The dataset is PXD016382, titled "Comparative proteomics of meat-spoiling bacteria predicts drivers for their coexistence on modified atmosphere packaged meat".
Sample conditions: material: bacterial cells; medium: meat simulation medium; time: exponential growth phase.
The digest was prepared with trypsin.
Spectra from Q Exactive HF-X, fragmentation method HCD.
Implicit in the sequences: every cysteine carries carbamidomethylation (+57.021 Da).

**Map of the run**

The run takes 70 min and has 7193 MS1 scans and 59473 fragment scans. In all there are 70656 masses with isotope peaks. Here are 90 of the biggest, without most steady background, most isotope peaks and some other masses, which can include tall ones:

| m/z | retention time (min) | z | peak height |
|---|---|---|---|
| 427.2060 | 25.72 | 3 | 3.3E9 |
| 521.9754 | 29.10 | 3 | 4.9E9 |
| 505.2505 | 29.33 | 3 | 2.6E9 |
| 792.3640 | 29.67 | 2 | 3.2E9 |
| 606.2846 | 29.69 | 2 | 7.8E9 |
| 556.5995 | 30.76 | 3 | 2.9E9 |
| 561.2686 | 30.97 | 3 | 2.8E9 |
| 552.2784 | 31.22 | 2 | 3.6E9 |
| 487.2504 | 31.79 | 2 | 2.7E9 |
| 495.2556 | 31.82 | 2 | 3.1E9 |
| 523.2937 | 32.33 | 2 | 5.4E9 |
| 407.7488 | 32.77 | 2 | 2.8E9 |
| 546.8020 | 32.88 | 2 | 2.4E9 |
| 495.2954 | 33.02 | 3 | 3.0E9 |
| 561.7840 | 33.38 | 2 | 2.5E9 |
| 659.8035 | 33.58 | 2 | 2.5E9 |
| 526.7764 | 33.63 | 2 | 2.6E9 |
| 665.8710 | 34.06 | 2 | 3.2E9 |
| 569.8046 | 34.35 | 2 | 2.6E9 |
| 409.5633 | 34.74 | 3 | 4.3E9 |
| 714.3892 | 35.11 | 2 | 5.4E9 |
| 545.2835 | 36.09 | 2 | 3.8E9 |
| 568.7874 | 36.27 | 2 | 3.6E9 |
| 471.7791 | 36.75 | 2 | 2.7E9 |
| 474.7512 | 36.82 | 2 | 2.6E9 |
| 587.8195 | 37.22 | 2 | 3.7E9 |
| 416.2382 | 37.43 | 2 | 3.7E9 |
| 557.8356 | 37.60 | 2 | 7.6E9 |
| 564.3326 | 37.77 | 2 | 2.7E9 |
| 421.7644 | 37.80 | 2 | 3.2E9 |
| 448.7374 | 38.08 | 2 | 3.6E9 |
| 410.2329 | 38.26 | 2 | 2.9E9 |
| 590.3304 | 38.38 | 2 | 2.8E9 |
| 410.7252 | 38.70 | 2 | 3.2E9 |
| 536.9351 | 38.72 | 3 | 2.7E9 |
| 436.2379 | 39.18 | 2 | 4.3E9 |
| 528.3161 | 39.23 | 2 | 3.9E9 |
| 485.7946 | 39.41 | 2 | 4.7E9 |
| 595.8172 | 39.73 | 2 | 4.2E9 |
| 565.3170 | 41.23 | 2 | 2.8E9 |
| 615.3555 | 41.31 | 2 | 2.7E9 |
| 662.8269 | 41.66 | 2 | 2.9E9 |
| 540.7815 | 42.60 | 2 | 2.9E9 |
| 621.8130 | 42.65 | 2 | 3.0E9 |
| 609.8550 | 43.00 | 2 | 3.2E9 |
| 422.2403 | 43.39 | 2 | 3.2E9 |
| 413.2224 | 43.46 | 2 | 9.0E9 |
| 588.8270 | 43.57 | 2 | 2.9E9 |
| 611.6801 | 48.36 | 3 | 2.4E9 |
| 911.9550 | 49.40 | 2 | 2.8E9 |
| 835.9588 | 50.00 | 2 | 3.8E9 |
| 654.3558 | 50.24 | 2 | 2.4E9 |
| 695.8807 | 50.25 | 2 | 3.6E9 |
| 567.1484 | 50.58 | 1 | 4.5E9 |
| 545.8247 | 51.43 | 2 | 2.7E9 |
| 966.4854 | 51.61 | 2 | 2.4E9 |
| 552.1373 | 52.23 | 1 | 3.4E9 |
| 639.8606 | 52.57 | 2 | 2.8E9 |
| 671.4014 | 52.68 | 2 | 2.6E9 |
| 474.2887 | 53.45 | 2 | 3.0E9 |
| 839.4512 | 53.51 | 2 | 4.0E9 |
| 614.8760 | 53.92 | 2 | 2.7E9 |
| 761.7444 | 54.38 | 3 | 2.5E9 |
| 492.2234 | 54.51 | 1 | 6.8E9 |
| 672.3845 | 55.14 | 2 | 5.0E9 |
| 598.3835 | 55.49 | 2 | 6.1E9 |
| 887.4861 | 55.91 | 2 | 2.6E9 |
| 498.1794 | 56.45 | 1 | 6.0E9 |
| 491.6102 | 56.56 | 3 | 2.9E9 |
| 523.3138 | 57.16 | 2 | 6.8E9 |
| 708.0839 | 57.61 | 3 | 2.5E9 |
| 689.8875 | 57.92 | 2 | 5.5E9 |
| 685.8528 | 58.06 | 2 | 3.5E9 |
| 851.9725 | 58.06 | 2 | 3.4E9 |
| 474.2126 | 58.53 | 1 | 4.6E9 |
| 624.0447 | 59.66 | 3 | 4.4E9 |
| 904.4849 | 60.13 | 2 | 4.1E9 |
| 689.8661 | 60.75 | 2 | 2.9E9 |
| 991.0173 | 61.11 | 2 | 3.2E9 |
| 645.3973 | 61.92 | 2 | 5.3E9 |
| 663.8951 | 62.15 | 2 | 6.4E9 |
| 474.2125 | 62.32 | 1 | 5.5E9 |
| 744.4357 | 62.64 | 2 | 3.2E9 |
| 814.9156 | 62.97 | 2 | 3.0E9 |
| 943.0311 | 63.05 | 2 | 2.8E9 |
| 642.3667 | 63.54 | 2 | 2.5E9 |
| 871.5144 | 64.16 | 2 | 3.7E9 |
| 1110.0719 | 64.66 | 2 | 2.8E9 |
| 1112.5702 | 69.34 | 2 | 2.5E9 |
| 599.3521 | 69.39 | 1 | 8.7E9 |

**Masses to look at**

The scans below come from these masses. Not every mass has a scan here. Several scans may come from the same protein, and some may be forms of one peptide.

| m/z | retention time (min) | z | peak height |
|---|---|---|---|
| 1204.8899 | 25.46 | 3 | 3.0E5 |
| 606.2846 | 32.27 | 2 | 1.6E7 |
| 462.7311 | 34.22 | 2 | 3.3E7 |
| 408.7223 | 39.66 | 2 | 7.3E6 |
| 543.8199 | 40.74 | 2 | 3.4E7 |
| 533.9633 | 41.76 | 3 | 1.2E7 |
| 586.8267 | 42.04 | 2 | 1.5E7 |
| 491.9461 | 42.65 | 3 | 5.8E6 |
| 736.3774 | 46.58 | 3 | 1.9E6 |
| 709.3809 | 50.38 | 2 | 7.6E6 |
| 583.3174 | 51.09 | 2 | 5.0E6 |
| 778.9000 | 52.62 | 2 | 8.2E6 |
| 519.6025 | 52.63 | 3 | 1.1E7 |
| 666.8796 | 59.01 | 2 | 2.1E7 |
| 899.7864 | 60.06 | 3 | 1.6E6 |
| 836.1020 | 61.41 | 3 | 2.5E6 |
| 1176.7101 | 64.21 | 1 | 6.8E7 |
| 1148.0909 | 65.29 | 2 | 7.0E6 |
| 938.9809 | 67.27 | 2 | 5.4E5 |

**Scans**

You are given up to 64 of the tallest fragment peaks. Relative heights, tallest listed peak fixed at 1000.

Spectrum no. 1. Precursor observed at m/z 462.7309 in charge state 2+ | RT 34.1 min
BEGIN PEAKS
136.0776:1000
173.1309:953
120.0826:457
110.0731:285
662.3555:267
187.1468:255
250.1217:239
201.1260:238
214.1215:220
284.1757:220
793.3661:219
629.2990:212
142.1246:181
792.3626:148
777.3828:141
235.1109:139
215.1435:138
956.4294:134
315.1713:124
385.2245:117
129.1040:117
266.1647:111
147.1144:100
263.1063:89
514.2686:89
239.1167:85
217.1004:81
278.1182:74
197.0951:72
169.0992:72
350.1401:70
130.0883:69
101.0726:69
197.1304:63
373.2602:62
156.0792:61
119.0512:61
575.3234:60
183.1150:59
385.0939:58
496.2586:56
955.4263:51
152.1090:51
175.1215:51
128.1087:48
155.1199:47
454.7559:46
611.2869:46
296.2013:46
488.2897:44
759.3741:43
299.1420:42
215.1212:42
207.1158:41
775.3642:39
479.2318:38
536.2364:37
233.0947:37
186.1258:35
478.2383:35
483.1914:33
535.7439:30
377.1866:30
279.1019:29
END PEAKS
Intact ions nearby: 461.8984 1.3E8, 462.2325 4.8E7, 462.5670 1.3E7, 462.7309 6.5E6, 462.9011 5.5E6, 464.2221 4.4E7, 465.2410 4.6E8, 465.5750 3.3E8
Peak labels: y1 175.1215, y3 373.2602, y4 488.2897, y5 575.3234, y6 662.3555, y7 777.3828, b2 263.1063, b3 350.1401, y7-18 759.3741, a2 235.1109, imm. F 120.0826
Best candidate: FDSSDVVR
Estimated probability: 0.99
Alternatives: nothing close
Protein: PhoH-like protein (CKN69_09720, A0A2R8A032)
Another precursor seems to contribute: ITVNYYDETHK [z=3] - y1 147.1144, b2 215.1435, y2 284.1757, y3 385.2245, y4 514.2686, y5 629.2990, y6 792.3626, y7 955.4263

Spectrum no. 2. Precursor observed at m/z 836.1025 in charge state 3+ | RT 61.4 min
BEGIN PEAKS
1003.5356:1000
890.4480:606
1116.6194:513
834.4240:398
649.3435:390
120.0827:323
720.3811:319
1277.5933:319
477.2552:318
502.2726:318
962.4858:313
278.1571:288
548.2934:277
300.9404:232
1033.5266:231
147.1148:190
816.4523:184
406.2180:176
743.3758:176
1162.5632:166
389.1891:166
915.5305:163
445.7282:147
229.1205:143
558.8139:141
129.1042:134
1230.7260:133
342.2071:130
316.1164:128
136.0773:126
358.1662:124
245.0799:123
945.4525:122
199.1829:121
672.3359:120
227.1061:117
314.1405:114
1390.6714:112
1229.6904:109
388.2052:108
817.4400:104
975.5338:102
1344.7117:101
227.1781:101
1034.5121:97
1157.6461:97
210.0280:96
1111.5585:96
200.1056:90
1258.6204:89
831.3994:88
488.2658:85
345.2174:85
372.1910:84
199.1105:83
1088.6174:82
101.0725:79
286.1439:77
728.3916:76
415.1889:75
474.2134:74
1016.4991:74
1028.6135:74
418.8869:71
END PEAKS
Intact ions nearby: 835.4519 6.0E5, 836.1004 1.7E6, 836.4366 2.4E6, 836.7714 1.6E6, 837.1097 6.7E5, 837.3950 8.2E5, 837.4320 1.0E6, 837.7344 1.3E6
Peak labels: y1 147.1148, y2 278.1571, y3 406.2180, y4 477.2552, y5 548.2934, y6 649.3435, y7 720.3811, y8 834.4240, y9 962.4858, y10 1033.5266, y11 1162.5632, y12 1277.5933, y13 1390.6714, b6 672.3359, b7 743.3758, b7^2 372.1910, b8 890.4480, b8^2 445.7282, b9 1003.5356, b9^2 502.2726, b10 1116.6194, b10^2 558.8139, y1-18 129.1042, y3-18 388.2052, y3-17 389.1891, y9-17 945.4525, y10-17 1016.4991, b13-18^2 728.3916, a9 975.5338, a10 1088.6174, int. II-28 199.1829, int. AQ 200.1056, int. II 227.1781, int. LD 229.1205, int. ED 245.0799, int. EDA 316.1164, int. ILD 342.2071, int. LED 358.1662, imm. Q 101.0725, imm. F 120.0827
Best candidate: GRTLEDAFIILDEAQNATAAQMK
Estimated probability: 0.99
Alternatives: nothing close
Protein: PhoH-like protein (CKN69_09720, A0A2R8A032)

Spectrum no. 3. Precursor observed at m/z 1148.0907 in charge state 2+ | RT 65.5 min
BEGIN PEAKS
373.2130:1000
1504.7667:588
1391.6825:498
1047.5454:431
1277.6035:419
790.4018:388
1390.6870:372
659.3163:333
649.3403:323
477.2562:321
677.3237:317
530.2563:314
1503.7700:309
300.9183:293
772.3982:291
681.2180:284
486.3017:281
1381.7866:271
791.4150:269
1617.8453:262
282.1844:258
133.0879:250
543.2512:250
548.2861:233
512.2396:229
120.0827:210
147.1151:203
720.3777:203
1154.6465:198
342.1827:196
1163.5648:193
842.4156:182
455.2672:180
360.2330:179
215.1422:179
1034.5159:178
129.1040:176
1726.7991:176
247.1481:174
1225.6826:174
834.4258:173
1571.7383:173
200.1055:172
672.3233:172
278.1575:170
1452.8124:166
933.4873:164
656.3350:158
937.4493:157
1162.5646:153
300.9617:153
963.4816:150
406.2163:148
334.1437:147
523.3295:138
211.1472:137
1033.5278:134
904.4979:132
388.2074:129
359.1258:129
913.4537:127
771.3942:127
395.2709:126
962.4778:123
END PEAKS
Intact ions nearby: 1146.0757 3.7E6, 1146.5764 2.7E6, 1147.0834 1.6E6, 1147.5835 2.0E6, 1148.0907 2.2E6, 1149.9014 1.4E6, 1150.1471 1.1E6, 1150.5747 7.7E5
Peak labels: y1 147.1151, y2 278.1575, y3 406.2163, y4 477.2562, y5 548.2861, y6 649.3403, y7 720.3777, y8 834.4258, y9 962.4778, y10 1033.5278, y11 1162.5646, y12 1277.6035, y13 1390.6870, y14 1503.7700, b2 215.1422, b5 530.2563, b6 677.3237, b7 790.4018, y1-18 129.1040, y3-18 388.2074, b5-18 512.2396, b6-18 659.3163, b7-18 772.3982, int. DAF 334.1437, imm. F 120.0827, y9 M+1 963.4816, y11 M+1 1163.5648, y13 M+1 1391.6825, y14 M+1 1504.7667
Best candidate: TLEDAFIILDEAQNATAAQMK picked at isotope +2
Estimated probability: 0.99
Alternatives: nothing close
Protein: PhoH-like protein (CKN69_09720, A0A2R8A032)

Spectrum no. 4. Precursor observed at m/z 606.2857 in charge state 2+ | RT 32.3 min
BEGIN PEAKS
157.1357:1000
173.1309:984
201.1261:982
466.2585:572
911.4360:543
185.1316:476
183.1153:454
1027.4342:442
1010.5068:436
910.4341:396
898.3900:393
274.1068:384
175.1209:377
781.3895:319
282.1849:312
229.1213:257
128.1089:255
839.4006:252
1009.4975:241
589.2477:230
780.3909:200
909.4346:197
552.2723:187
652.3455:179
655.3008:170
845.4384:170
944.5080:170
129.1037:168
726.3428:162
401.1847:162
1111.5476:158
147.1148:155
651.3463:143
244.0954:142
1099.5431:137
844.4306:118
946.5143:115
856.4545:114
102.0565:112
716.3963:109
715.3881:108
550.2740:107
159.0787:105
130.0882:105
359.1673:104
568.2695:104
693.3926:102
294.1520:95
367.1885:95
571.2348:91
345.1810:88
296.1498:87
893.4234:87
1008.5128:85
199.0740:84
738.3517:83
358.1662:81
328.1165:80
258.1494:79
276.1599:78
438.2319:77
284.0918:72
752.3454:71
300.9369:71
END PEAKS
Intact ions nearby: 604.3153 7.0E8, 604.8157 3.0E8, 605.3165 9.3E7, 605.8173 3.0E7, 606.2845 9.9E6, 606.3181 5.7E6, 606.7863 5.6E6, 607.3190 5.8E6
Peak labels: y1 147.1148, y2 276.1599, y4 568.2695, y5 655.3008, y6 726.3428, y8 898.3900, y9 1027.4342, b2 185.1316, y1-18 129.1037, y1-17 130.0882, y2-18 258.1494, a2 157.1357, int. GDA 244.0954, int. DAS 274.1068, imm. E 102.0565
Best candidate: ALEGDASYEEK
Estimated probability: 0.90
Alternatives: nothing close
Protein: Elongation factor Tu (tuf, A0A2R7ZTT3)
Another precursor seems to contribute: IGGEYNIPHGR [z=2] - y1 175.1209, y4 466.2585, y6 693.3926, b8 844.4306, y7 856.4545, y10 1099.5431

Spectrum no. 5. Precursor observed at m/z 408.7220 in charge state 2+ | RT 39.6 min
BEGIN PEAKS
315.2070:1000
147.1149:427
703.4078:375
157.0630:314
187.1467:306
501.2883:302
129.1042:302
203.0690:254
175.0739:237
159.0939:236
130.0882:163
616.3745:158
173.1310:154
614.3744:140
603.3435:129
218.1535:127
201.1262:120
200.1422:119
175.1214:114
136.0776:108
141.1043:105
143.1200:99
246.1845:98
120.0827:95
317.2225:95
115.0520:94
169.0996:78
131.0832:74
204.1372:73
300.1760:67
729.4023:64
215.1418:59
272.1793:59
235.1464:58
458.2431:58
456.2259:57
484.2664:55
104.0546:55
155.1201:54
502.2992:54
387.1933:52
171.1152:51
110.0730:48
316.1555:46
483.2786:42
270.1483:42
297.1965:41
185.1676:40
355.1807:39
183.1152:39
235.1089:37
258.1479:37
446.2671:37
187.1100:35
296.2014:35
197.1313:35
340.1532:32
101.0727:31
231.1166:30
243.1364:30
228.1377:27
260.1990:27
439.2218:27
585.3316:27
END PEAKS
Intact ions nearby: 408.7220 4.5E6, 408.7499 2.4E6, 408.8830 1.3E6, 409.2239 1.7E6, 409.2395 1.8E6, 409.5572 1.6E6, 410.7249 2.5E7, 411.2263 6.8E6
Peak labels: y1 147.1149, y2 218.1535, y3 315.2070, y4 501.2883, y5 614.3744, y6 729.4023, b2 203.0690, b3 316.1555, y1-18 129.1042, y1-17 130.0882, y2-18 200.1422, y2-17 201.1262, y3-18 297.1965, y4-18 483.2786, y4-17 484.2664, a2 175.0739, int. PA-28 141.1043, int. PA 169.0996, int. LW-28 272.1793, int. LW 300.1760, int. WPA 355.1807, imm. W 159.0939
Best candidate: SDLWPAK
Estimated probability: 0.99
Alternatives: nothing close
Protein: Prepilin-type N-terminal cleavage/methylation domain-containing protein (CKN69_06310, A0A5F0MVR1)
Another precursor seems to contribute: ISGLELGK [z=2] - y2 204.1372, b3 258.1479, y3 317.2225, y4 446.2671, y6 616.3745, y7 703.4078

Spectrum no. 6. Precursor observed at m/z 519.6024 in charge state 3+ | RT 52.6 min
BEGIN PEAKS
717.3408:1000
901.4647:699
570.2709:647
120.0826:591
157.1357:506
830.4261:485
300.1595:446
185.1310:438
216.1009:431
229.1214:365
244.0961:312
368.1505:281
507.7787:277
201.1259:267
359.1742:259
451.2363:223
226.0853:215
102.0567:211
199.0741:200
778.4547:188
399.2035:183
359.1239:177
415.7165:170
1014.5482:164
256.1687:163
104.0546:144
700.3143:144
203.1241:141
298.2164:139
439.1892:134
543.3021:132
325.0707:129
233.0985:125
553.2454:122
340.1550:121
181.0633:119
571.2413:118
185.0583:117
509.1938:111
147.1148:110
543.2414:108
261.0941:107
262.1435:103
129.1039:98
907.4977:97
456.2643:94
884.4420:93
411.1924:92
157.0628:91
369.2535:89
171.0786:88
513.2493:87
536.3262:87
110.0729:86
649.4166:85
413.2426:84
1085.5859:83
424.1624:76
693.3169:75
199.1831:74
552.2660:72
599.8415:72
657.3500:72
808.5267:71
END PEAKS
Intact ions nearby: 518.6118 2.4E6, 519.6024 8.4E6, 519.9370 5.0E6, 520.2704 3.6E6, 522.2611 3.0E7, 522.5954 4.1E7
Peak labels: y1 147.1148, y2 262.1435, y3 399.2035, y4 513.2493, y5 570.2709, y6 717.3408, y6^2 359.1742, y7 830.4261, y7^2 415.7165, y8 901.4647, y8^2 451.2363, y9 1014.5482, y9^2 507.7787, y10 1085.5859, y10^2 543.3021, y11^2 599.8415, y12^2 657.3500, b2 244.0961, b3 359.1239, y1-18 129.1039, y5-17 553.2454, y6-17 700.3143, y8-17 884.4420, b2-18 226.0853, a2 216.1009, int. LA-28 157.1357, int. LA 185.1310, int. DL-28 201.1259, int. DL 229.1214, int. AIA 256.1687, int. LAI 298.2164, int. DLA 300.1595, int. LAIA 369.2535, int. DLAI 413.2426, int. GNHD 424.1624, imm. E 102.0567, imm. H 110.0729, imm. F 120.0826
Best candidate: NEDLAIALFGNHDK
Estimated probability: 0.99
Alternatives: nothing close
Protein: PhoH-like protein (CKN69_09720, A0A2R8A032)

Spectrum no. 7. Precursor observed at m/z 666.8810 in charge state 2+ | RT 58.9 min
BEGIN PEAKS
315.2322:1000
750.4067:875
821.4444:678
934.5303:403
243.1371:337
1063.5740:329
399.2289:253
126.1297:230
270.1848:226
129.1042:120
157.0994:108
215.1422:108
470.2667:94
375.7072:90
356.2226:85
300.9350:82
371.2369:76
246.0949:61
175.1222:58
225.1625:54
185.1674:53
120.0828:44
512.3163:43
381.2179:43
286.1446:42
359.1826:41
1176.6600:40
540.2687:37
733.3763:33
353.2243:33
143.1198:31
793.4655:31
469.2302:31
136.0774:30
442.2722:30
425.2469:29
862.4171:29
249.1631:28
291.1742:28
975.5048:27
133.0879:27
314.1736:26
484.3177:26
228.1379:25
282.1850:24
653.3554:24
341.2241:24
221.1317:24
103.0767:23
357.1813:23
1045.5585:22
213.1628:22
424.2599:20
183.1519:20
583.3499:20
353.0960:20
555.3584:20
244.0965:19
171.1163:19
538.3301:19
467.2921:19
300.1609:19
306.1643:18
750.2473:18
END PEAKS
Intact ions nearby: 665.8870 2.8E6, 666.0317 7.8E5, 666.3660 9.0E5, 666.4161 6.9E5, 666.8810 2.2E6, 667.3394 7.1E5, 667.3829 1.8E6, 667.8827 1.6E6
Peak labels: y1 175.1222, y2 306.1643, y3 469.2302, y4 540.2687, y5 653.3554, y6 750.4067, y6^2 375.7072, y7 821.4444, y8 934.5303, y9 1063.5740, y10 1176.6600, b2 157.0994, b3 270.1848, b4 399.2289, b5 512.3163, b6 583.3499, y6-17 733.3763, y9-18 1045.5585, b4-18 381.2179, a2 129.1042, a4 371.2369, a5 484.3177, a6 555.3584, int. VI-28 185.1674, int. VI 213.1628, int. IE-28 215.1422, int. IE 243.1371, int. IAP 282.1850, int. EIA 314.1736, int. APLA 353.2243, int. IEI 356.2226, imm. Y 136.0774
Best candidate: GVIEIAPLAYMR
Estimated probability: 0.99
Alternatives: nothing close
Protein: PhoH-like protein (CKN69_09720, A0A2R8A032)

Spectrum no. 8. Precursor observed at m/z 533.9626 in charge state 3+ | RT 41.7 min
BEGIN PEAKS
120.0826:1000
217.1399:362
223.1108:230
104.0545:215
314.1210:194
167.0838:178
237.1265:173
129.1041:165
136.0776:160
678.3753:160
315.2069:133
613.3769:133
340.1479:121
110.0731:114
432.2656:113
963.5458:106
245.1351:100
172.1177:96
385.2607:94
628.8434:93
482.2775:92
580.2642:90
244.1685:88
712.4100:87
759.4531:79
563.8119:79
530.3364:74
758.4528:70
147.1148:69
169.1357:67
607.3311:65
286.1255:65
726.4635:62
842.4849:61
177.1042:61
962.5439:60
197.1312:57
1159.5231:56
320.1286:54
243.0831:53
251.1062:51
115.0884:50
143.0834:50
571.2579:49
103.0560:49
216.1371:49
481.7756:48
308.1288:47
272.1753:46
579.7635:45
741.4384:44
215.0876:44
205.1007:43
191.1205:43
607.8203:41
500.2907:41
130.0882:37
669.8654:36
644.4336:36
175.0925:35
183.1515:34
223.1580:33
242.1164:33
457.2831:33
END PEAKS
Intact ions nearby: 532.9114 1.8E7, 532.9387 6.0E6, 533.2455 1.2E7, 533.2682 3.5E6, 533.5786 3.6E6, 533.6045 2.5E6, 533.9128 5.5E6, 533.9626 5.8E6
Peak labels: y2 272.1753, y3 385.2607, y4 500.2907, y5 613.3769, y6 741.4384, y7 842.4849, y11^2 628.8434, y12^2 678.3753, b2 245.1351, y4-18 482.2775, y12-17^2 669.8654, a2 217.1399, imm. M 104.0545
Best candidate: MIVNGDKTQIDLPR
Estimated probability: 0.99
Alternatives: nothing close
Protein: PhoH-like protein (CKN69_09720, A0A2R8A032)

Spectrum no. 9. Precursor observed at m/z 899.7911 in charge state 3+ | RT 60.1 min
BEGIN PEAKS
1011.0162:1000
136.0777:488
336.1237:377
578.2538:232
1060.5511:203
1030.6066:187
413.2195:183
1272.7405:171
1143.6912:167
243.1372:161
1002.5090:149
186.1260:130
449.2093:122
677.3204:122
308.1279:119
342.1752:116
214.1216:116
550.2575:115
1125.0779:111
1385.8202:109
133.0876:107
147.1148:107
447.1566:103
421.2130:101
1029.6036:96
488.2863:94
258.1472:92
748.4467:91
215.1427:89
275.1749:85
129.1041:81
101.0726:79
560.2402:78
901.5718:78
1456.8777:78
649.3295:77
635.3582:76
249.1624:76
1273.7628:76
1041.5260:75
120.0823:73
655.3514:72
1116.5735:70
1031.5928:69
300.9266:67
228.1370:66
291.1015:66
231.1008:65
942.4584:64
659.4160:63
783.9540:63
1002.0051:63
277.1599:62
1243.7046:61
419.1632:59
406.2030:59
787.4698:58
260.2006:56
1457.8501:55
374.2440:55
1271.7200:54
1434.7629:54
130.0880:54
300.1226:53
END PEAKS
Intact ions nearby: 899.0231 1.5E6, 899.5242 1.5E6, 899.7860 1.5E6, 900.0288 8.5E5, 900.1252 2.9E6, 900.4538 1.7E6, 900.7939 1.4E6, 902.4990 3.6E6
Peak labels: y1 147.1148, y2 275.1749, y3 374.2440, y4 488.2863, y5 635.3582, y6 748.4467, y17^2 1011.0162, y18^2 1060.5511, y19^2 1125.0779, b3 336.1237, b4 449.2093, b5 578.2538, b6 677.3204, y1-18 129.1041, y1-17 130.0880, y2-17 258.1472, y17-18^2 1002.0051, y17-17^2 1002.5090, b5-18 560.2402, a3 308.1279, a4 421.2130, a5 550.2575, a6 649.3295, int. NV-28 186.1260, int. NV 214.1216, int. LE-28 215.1427, int. VQ 228.1370, int. LE 243.1372, int. YL-28 249.1624, int. YL 277.1599, int. PSD 300.1226, int. YLE 406.2030, imm. Q 101.0726, imm. F 120.0823, imm. Y 136.0777
Best candidate: N(deam)GYLEVPSDTWNDTDKILFNVQK
Estimated probability: 0.98
Alternatives: nothing close
Protein: Prepilin-type N-terminal cleavage/methylation domain-containing protein (CKN69_06310, A0A5F0MVR1)

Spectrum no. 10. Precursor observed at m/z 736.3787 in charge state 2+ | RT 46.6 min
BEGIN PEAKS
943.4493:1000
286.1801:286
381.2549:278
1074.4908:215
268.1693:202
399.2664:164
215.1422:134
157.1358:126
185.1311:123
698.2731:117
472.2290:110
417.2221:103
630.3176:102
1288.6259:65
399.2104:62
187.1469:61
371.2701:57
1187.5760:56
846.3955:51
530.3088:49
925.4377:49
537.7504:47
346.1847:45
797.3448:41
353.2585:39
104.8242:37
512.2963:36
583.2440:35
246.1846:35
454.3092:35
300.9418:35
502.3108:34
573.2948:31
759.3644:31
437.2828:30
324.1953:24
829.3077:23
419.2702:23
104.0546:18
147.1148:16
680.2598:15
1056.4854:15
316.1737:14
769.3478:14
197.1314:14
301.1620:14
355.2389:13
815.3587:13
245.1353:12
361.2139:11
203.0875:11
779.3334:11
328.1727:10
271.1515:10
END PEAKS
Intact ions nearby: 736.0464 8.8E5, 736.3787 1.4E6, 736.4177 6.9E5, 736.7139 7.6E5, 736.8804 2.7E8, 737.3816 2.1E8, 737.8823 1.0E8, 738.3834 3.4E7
Peak labels: none made
Best candidate: no reliable match

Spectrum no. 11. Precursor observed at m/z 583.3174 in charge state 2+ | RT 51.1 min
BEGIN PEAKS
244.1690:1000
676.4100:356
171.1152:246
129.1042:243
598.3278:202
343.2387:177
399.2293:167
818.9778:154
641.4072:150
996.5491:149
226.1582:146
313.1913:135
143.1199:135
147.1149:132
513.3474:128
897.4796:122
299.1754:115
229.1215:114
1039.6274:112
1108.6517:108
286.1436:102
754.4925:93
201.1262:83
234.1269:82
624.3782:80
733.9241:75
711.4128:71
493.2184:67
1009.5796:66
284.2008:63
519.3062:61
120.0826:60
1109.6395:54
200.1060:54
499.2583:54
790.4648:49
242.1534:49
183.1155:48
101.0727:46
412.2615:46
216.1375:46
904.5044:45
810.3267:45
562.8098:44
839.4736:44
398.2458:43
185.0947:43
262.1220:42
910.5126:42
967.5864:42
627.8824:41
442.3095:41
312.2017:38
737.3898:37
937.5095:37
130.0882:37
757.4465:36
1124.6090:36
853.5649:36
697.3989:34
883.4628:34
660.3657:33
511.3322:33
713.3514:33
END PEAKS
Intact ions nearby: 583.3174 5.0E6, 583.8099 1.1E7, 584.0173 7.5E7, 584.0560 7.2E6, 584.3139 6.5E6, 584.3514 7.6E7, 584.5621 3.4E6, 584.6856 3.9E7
Peak labels: y1 147.1149, y6 737.3898, y8 937.5095, b2 229.1215, y1-17 130.0882, y3-18 343.2387, a2 201.1262, imm. F 120.0826
Best candidate: LDSLDFNLTK
Estimated probability: 0.90
Alternatives: nothing close
Protein: DUF4097 domain-containing protein (CKN69_12810, A0A5F0MD39)

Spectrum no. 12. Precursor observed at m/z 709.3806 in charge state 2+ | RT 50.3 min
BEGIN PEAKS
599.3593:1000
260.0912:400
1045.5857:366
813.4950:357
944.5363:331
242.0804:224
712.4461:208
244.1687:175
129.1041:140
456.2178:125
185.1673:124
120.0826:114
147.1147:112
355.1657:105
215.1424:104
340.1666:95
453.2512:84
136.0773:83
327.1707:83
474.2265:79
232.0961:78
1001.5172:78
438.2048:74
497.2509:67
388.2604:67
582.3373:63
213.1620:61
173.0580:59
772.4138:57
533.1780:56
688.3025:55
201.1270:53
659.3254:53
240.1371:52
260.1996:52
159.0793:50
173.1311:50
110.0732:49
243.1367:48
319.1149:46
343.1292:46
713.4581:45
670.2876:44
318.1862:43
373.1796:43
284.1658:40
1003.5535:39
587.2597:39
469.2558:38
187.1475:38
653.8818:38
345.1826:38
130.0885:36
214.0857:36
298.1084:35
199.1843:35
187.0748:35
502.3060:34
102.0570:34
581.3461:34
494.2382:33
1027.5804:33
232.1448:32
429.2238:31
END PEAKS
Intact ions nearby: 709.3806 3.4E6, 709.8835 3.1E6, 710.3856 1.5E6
Peak labels: y1 147.1147, y2 260.1996, y4 388.2604, y5 502.3060, y6 599.3593, y7 712.4461, y8 813.4950, y9 944.5363, y10 1045.5857, b2 173.0580, b3 260.0912, b4 373.1796, b5 474.2265, y1-18 129.1041, y1-17 130.0885, y6-17 582.3373, y10-18 1027.5804, b3-18 242.0804, b4-18 355.1657, b5-18 456.2178, b6-18 587.2597, b7-18 688.3025, a3 232.0961, a4 345.1826, int. SL-28 173.1311, int. LT-28 187.1475, int. SL 201.1270, int. LT 215.1424, int. PNGA 340.1666, int. PNGAL 453.2512
Best candidate: DGSLTMTIPNGALK
Estimated probability: 0.99
Alternatives: nothing close
Protein: Prepilin-type N-terminal cleavage/methylation domain-containing protein (CKN69_06310, A0A5F0MVR1)

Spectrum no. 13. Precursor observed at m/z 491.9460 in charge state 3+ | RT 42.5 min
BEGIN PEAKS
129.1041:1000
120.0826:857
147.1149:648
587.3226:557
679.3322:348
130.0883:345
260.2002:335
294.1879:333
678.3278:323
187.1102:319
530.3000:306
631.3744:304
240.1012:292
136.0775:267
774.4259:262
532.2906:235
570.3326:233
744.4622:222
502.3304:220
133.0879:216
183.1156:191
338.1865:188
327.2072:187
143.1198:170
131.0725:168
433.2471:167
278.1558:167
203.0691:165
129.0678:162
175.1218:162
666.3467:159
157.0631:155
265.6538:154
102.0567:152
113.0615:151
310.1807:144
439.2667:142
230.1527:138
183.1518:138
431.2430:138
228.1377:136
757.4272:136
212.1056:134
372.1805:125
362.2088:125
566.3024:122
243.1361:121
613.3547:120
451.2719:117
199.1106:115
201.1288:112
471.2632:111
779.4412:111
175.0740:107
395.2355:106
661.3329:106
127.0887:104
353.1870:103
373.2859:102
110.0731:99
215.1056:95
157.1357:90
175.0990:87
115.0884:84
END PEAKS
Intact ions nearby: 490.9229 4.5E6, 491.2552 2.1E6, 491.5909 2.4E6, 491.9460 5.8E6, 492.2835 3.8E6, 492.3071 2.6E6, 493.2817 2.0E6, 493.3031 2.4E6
Peak labels: y1 147.1149, y4 362.2088, y5 433.2471, y6 530.3000, y6^2 265.6538, y7 587.3226, y9 757.4272, b4 471.2632, b5 570.3326, b7 774.4259, y1-18 129.1041, y1-17 130.0883, y2-17 187.1102, int. GIG 228.1377, imm. F 120.0826
Best candidate: KNDIVFGIGPAGTGK
Estimated probability: 0.99
Alternatives: nothing close
Protein: PhoH-like protein (CKN69_09720, A0A2R8A032)

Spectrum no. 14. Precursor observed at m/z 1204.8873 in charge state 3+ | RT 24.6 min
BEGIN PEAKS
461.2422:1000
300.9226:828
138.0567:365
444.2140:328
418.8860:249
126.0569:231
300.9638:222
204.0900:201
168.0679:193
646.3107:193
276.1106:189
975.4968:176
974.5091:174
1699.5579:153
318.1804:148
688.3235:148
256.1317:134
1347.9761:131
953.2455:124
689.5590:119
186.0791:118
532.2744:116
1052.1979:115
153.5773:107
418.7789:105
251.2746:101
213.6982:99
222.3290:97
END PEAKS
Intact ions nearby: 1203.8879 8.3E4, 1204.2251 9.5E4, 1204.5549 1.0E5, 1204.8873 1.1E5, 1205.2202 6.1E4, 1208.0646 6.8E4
Peak labels: none made
Best candidate: no reliable match

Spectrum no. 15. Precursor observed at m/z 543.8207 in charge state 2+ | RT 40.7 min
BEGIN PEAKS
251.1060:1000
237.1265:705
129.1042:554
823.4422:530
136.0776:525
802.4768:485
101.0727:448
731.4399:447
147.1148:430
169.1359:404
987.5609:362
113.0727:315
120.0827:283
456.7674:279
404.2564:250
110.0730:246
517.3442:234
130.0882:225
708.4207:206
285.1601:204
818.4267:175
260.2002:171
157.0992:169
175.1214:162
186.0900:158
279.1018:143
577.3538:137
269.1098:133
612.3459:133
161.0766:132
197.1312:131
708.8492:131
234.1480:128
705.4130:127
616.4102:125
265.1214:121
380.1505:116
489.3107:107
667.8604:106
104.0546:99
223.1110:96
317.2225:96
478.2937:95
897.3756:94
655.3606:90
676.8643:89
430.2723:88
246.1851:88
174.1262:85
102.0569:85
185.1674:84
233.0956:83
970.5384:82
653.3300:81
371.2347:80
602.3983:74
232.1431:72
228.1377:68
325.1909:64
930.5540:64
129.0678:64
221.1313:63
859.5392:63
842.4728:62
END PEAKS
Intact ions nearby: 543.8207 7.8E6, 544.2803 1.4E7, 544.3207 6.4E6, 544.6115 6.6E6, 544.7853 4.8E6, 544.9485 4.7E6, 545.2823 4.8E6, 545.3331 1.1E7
Peak labels: y1 147.1148, y2 246.1851, y3 317.2225, y4 404.2564, y5 517.3442, y6 616.4102, y7 731.4399, y8 802.4768, y10 987.5609, b2 157.0992, b3 285.1601, y1-17 130.0882, y9-18^2 456.7674, y10-17 970.5384, b9-18 823.4422, a2 129.1042, int. VLSA 371.2347, imm. Q 101.0727
Best candidate: VGQADVLSAVK
Estimated probability: 0.99
Alternatives: nothing close
Protein: PhoH-like protein (CKN69_09720, A0A2R8A032)

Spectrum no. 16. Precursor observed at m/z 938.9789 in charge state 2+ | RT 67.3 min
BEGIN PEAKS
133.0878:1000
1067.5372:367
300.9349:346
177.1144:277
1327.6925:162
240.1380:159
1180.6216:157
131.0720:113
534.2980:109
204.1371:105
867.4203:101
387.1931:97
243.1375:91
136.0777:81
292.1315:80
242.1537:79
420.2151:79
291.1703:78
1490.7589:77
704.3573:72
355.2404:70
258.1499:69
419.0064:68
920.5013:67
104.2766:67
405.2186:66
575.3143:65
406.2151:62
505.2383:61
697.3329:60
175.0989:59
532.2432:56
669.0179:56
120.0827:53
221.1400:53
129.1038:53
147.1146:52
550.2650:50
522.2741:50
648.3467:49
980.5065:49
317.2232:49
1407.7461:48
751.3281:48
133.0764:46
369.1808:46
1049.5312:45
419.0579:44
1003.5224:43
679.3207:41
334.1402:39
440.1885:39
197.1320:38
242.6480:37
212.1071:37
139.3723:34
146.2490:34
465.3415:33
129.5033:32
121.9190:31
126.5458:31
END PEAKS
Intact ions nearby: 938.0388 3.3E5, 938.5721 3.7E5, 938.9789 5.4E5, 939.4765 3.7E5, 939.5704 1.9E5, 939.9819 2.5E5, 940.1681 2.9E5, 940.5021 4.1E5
Peak labels: y1 147.1146, y2 204.1371, y3 317.2232, y5 575.3143, y6 704.3573, y7 867.4203, y8 980.5065, y9 1067.5372, y10 1180.6216, y11 1327.6925, y12 1490.7589, b3 258.1499, b4 387.1931, b5 550.2650, b6 697.3329, y1-18 129.1038, y9-18 1049.5312, b3-18 240.1380, b4-18 369.1808, b5-18 532.2432, b6-18 679.3207, int. EYF 440.1885, imm. F 120.0827, imm. Y 136.0777
Best candidate: GSLEYFISLYEEEIGK
Estimated probability: 0.99
Alternatives: nothing close
Protein: PhoH-like protein (CKN69_09720, A0A2R8A032)

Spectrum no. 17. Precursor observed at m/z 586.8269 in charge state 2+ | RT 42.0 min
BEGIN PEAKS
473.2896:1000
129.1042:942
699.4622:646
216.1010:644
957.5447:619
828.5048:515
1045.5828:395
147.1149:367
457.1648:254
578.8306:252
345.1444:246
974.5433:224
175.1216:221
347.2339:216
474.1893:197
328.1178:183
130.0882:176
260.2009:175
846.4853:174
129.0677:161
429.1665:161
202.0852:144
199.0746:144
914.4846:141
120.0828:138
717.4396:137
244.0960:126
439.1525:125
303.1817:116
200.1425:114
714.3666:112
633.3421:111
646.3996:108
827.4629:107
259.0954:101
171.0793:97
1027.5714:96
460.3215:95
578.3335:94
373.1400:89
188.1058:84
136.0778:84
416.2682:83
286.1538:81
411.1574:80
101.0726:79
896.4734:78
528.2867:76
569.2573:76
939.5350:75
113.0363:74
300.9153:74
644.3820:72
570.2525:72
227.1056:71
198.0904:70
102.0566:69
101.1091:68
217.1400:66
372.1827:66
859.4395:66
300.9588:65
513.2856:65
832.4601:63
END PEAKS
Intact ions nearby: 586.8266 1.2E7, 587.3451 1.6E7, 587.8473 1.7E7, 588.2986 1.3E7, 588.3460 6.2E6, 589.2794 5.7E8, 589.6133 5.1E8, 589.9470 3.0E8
Peak labels: y1 175.1216, y2 303.1817, y3 416.2682, y4 473.2896, y6 699.4622, y7 828.5048, y8 957.5447, b2 216.1010, b3 345.1444, b4 474.1893, y2-17 286.1538, y8-18 939.5350, b2-18 198.0904, b2-17 199.0746, b3-17 328.1178, b4-17 457.1648, b5-17 570.2525, a2 188.1058, int. NE 244.0960, int. EE 259.0954, int. EEI 372.1827, int. NEE 373.1400, imm. Q 101.0726, imm. E 102.0566
Best candidate: TNEEILGLQR
Estimated probability: 0.99
Alternatives: nothing close
Protein: Prepilin-type N-terminal cleavage/methylation domain-containing protein (CKN69_06310, A0A5F0MVR1)
Another precursor seems to contribute: KAQEAWLSLK [z=2] - y1 147.1149, b2 200.1425, y2 260.2009, y3 347.2339, y4 460.3215, b5 528.2867, y5 646.3996, b6 714.3666, y6 717.4396, y7 846.4853, b8 914.4846, y8 974.5433, b9 1027.5714, y9 1045.5828

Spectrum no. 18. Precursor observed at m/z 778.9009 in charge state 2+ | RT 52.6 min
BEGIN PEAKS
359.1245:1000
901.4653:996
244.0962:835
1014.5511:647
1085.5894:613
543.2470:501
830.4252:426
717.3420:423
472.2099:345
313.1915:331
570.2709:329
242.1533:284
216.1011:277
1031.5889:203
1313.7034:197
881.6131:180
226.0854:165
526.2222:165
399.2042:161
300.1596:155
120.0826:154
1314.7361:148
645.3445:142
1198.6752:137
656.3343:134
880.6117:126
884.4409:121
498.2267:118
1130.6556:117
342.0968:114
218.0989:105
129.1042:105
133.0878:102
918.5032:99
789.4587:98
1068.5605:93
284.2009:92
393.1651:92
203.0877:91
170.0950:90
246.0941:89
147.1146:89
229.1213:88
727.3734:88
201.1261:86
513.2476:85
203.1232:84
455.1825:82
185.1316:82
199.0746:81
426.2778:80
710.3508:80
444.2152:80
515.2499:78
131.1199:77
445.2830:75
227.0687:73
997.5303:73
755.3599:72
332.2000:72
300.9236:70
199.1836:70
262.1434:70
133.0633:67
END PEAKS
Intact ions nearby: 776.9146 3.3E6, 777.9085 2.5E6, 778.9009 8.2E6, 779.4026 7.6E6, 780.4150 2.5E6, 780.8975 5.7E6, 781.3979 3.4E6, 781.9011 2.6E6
The same neutral mass as scan 6, at another charge and at about the same time. Shared peaks include that scan's y3, y4, y5, y6, y7, y8, y9 and y10.
Peak labels: y1 147.1146, y2 262.1434, y3 399.2042, y4 513.2476, y5 570.2709, y6 717.3420, y7 830.4252, y8 901.4653, y9 1014.5511, y10 1085.5894, y11 1198.6752, y12 1313.7034, b2 244.0962, b3 359.1245, b4 472.2099, b5 543.2470, b6 656.3343, b7 727.3734, y1-18 129.1042, y8-17 884.4409, y9-17 997.5303, y10-17 1068.5605, b2-18 226.0854, b2-17 227.0687, b3-17 342.0968, b4-17 455.1825, b5-17 526.2222, b7-17 710.3508, a2 216.1011, a4 444.2152, a5 515.2499, int. LA 185.1316, int. DL-28 201.1261, int. DL 229.1213, int. DLA 300.1596, int. ALF 332.2000, imm. F 120.0826
Best candidate: NEDLAIALFGNHDK
Estimated probability: 0.99
Alternatives: nothing close
Protein: PhoH-like protein (CKN69_09720, A0A2R8A032)

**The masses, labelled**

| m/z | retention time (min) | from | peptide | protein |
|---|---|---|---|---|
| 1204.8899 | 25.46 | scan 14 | not assigned | - |
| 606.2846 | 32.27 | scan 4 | ALEGDASYEEK | tuf |
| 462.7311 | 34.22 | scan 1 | FDSSDVVR | PhoH-like protein (A0A2R8A032) |
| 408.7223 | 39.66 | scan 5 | SDLWPAK | Prepilin-type N-terminal cleavage/methylation domain-containing protein (A0A5F0MVR1) |
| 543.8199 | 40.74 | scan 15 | VGQADVLSAVK | PhoH-like protein (A0A2R8A032) |
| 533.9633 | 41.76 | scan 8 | MIVNGDKTQIDLPR | PhoH-like protein (A0A2R8A032) |
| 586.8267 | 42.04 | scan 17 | TNEEILGLQR | Prepilin-type N-terminal cleavage/methylation domain-containing protein (A0A5F0MVR1) |
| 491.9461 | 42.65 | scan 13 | KNDIVFGIGPAGTGK | PhoH-like protein (A0A2R8A032) |
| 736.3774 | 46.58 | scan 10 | not assigned | - |
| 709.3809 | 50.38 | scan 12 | DGSLTMTIPNGALK | Prepilin-type N-terminal cleavage/methylation domain-containing protein (A0A5F0MVR1) |
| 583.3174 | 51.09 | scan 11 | LDSLDFNLTK | DUF4097 domain-containing protein (A0A5F0MD39) |
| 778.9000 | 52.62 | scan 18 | NEDLAIALFGNHDK | PhoH-like protein (A0A2R8A032) |
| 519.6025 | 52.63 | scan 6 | NEDLAIALFGNHDK | PhoH-like protein (A0A2R8A032) |
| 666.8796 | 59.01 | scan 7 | GVIEIAPLAYMR | PhoH-like protein (A0A2R8A032) |
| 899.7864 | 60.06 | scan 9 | N(deam)GYLEVPSDTWNDTDKILFNVQK | Prepilin-type N-terminal cleavage/methylation domain-containing protein (A0A5F0MVR1) |
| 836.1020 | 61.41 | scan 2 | GRTLEDAFIILDEAQNATAAQMK | PhoH-like protein (A0A2R8A032) |
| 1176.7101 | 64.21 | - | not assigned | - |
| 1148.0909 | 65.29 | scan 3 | TLEDAFIILDEAQNATAAQMK picked at isotope +2 | PhoH-like protein (A0A2R8A032) |
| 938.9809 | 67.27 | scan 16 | GSLEYFISLYEEEIGK | PhoH-like protein (A0A2R8A032) |

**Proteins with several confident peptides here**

- Scans 1, 2, 3, 6, 7, 8, 13, 15, 16 and 18: 9 peptides of PhoH-like protein (CKN69_09720, A0A2R8A032). These scans cover residues 15-28, 77-87, 92-107, 130-144, 215-249, 261-274 and 298-305 of its 332 residues.
- Scans 5, 9, 12 and 17: 4 peptides of Prepilin-type N-terminal cleavage/methylation domain-containing protein (CKN69_06310, A0A5F0MVR1). These scans cover residues 87-123 and 136-152 of its 152 residues.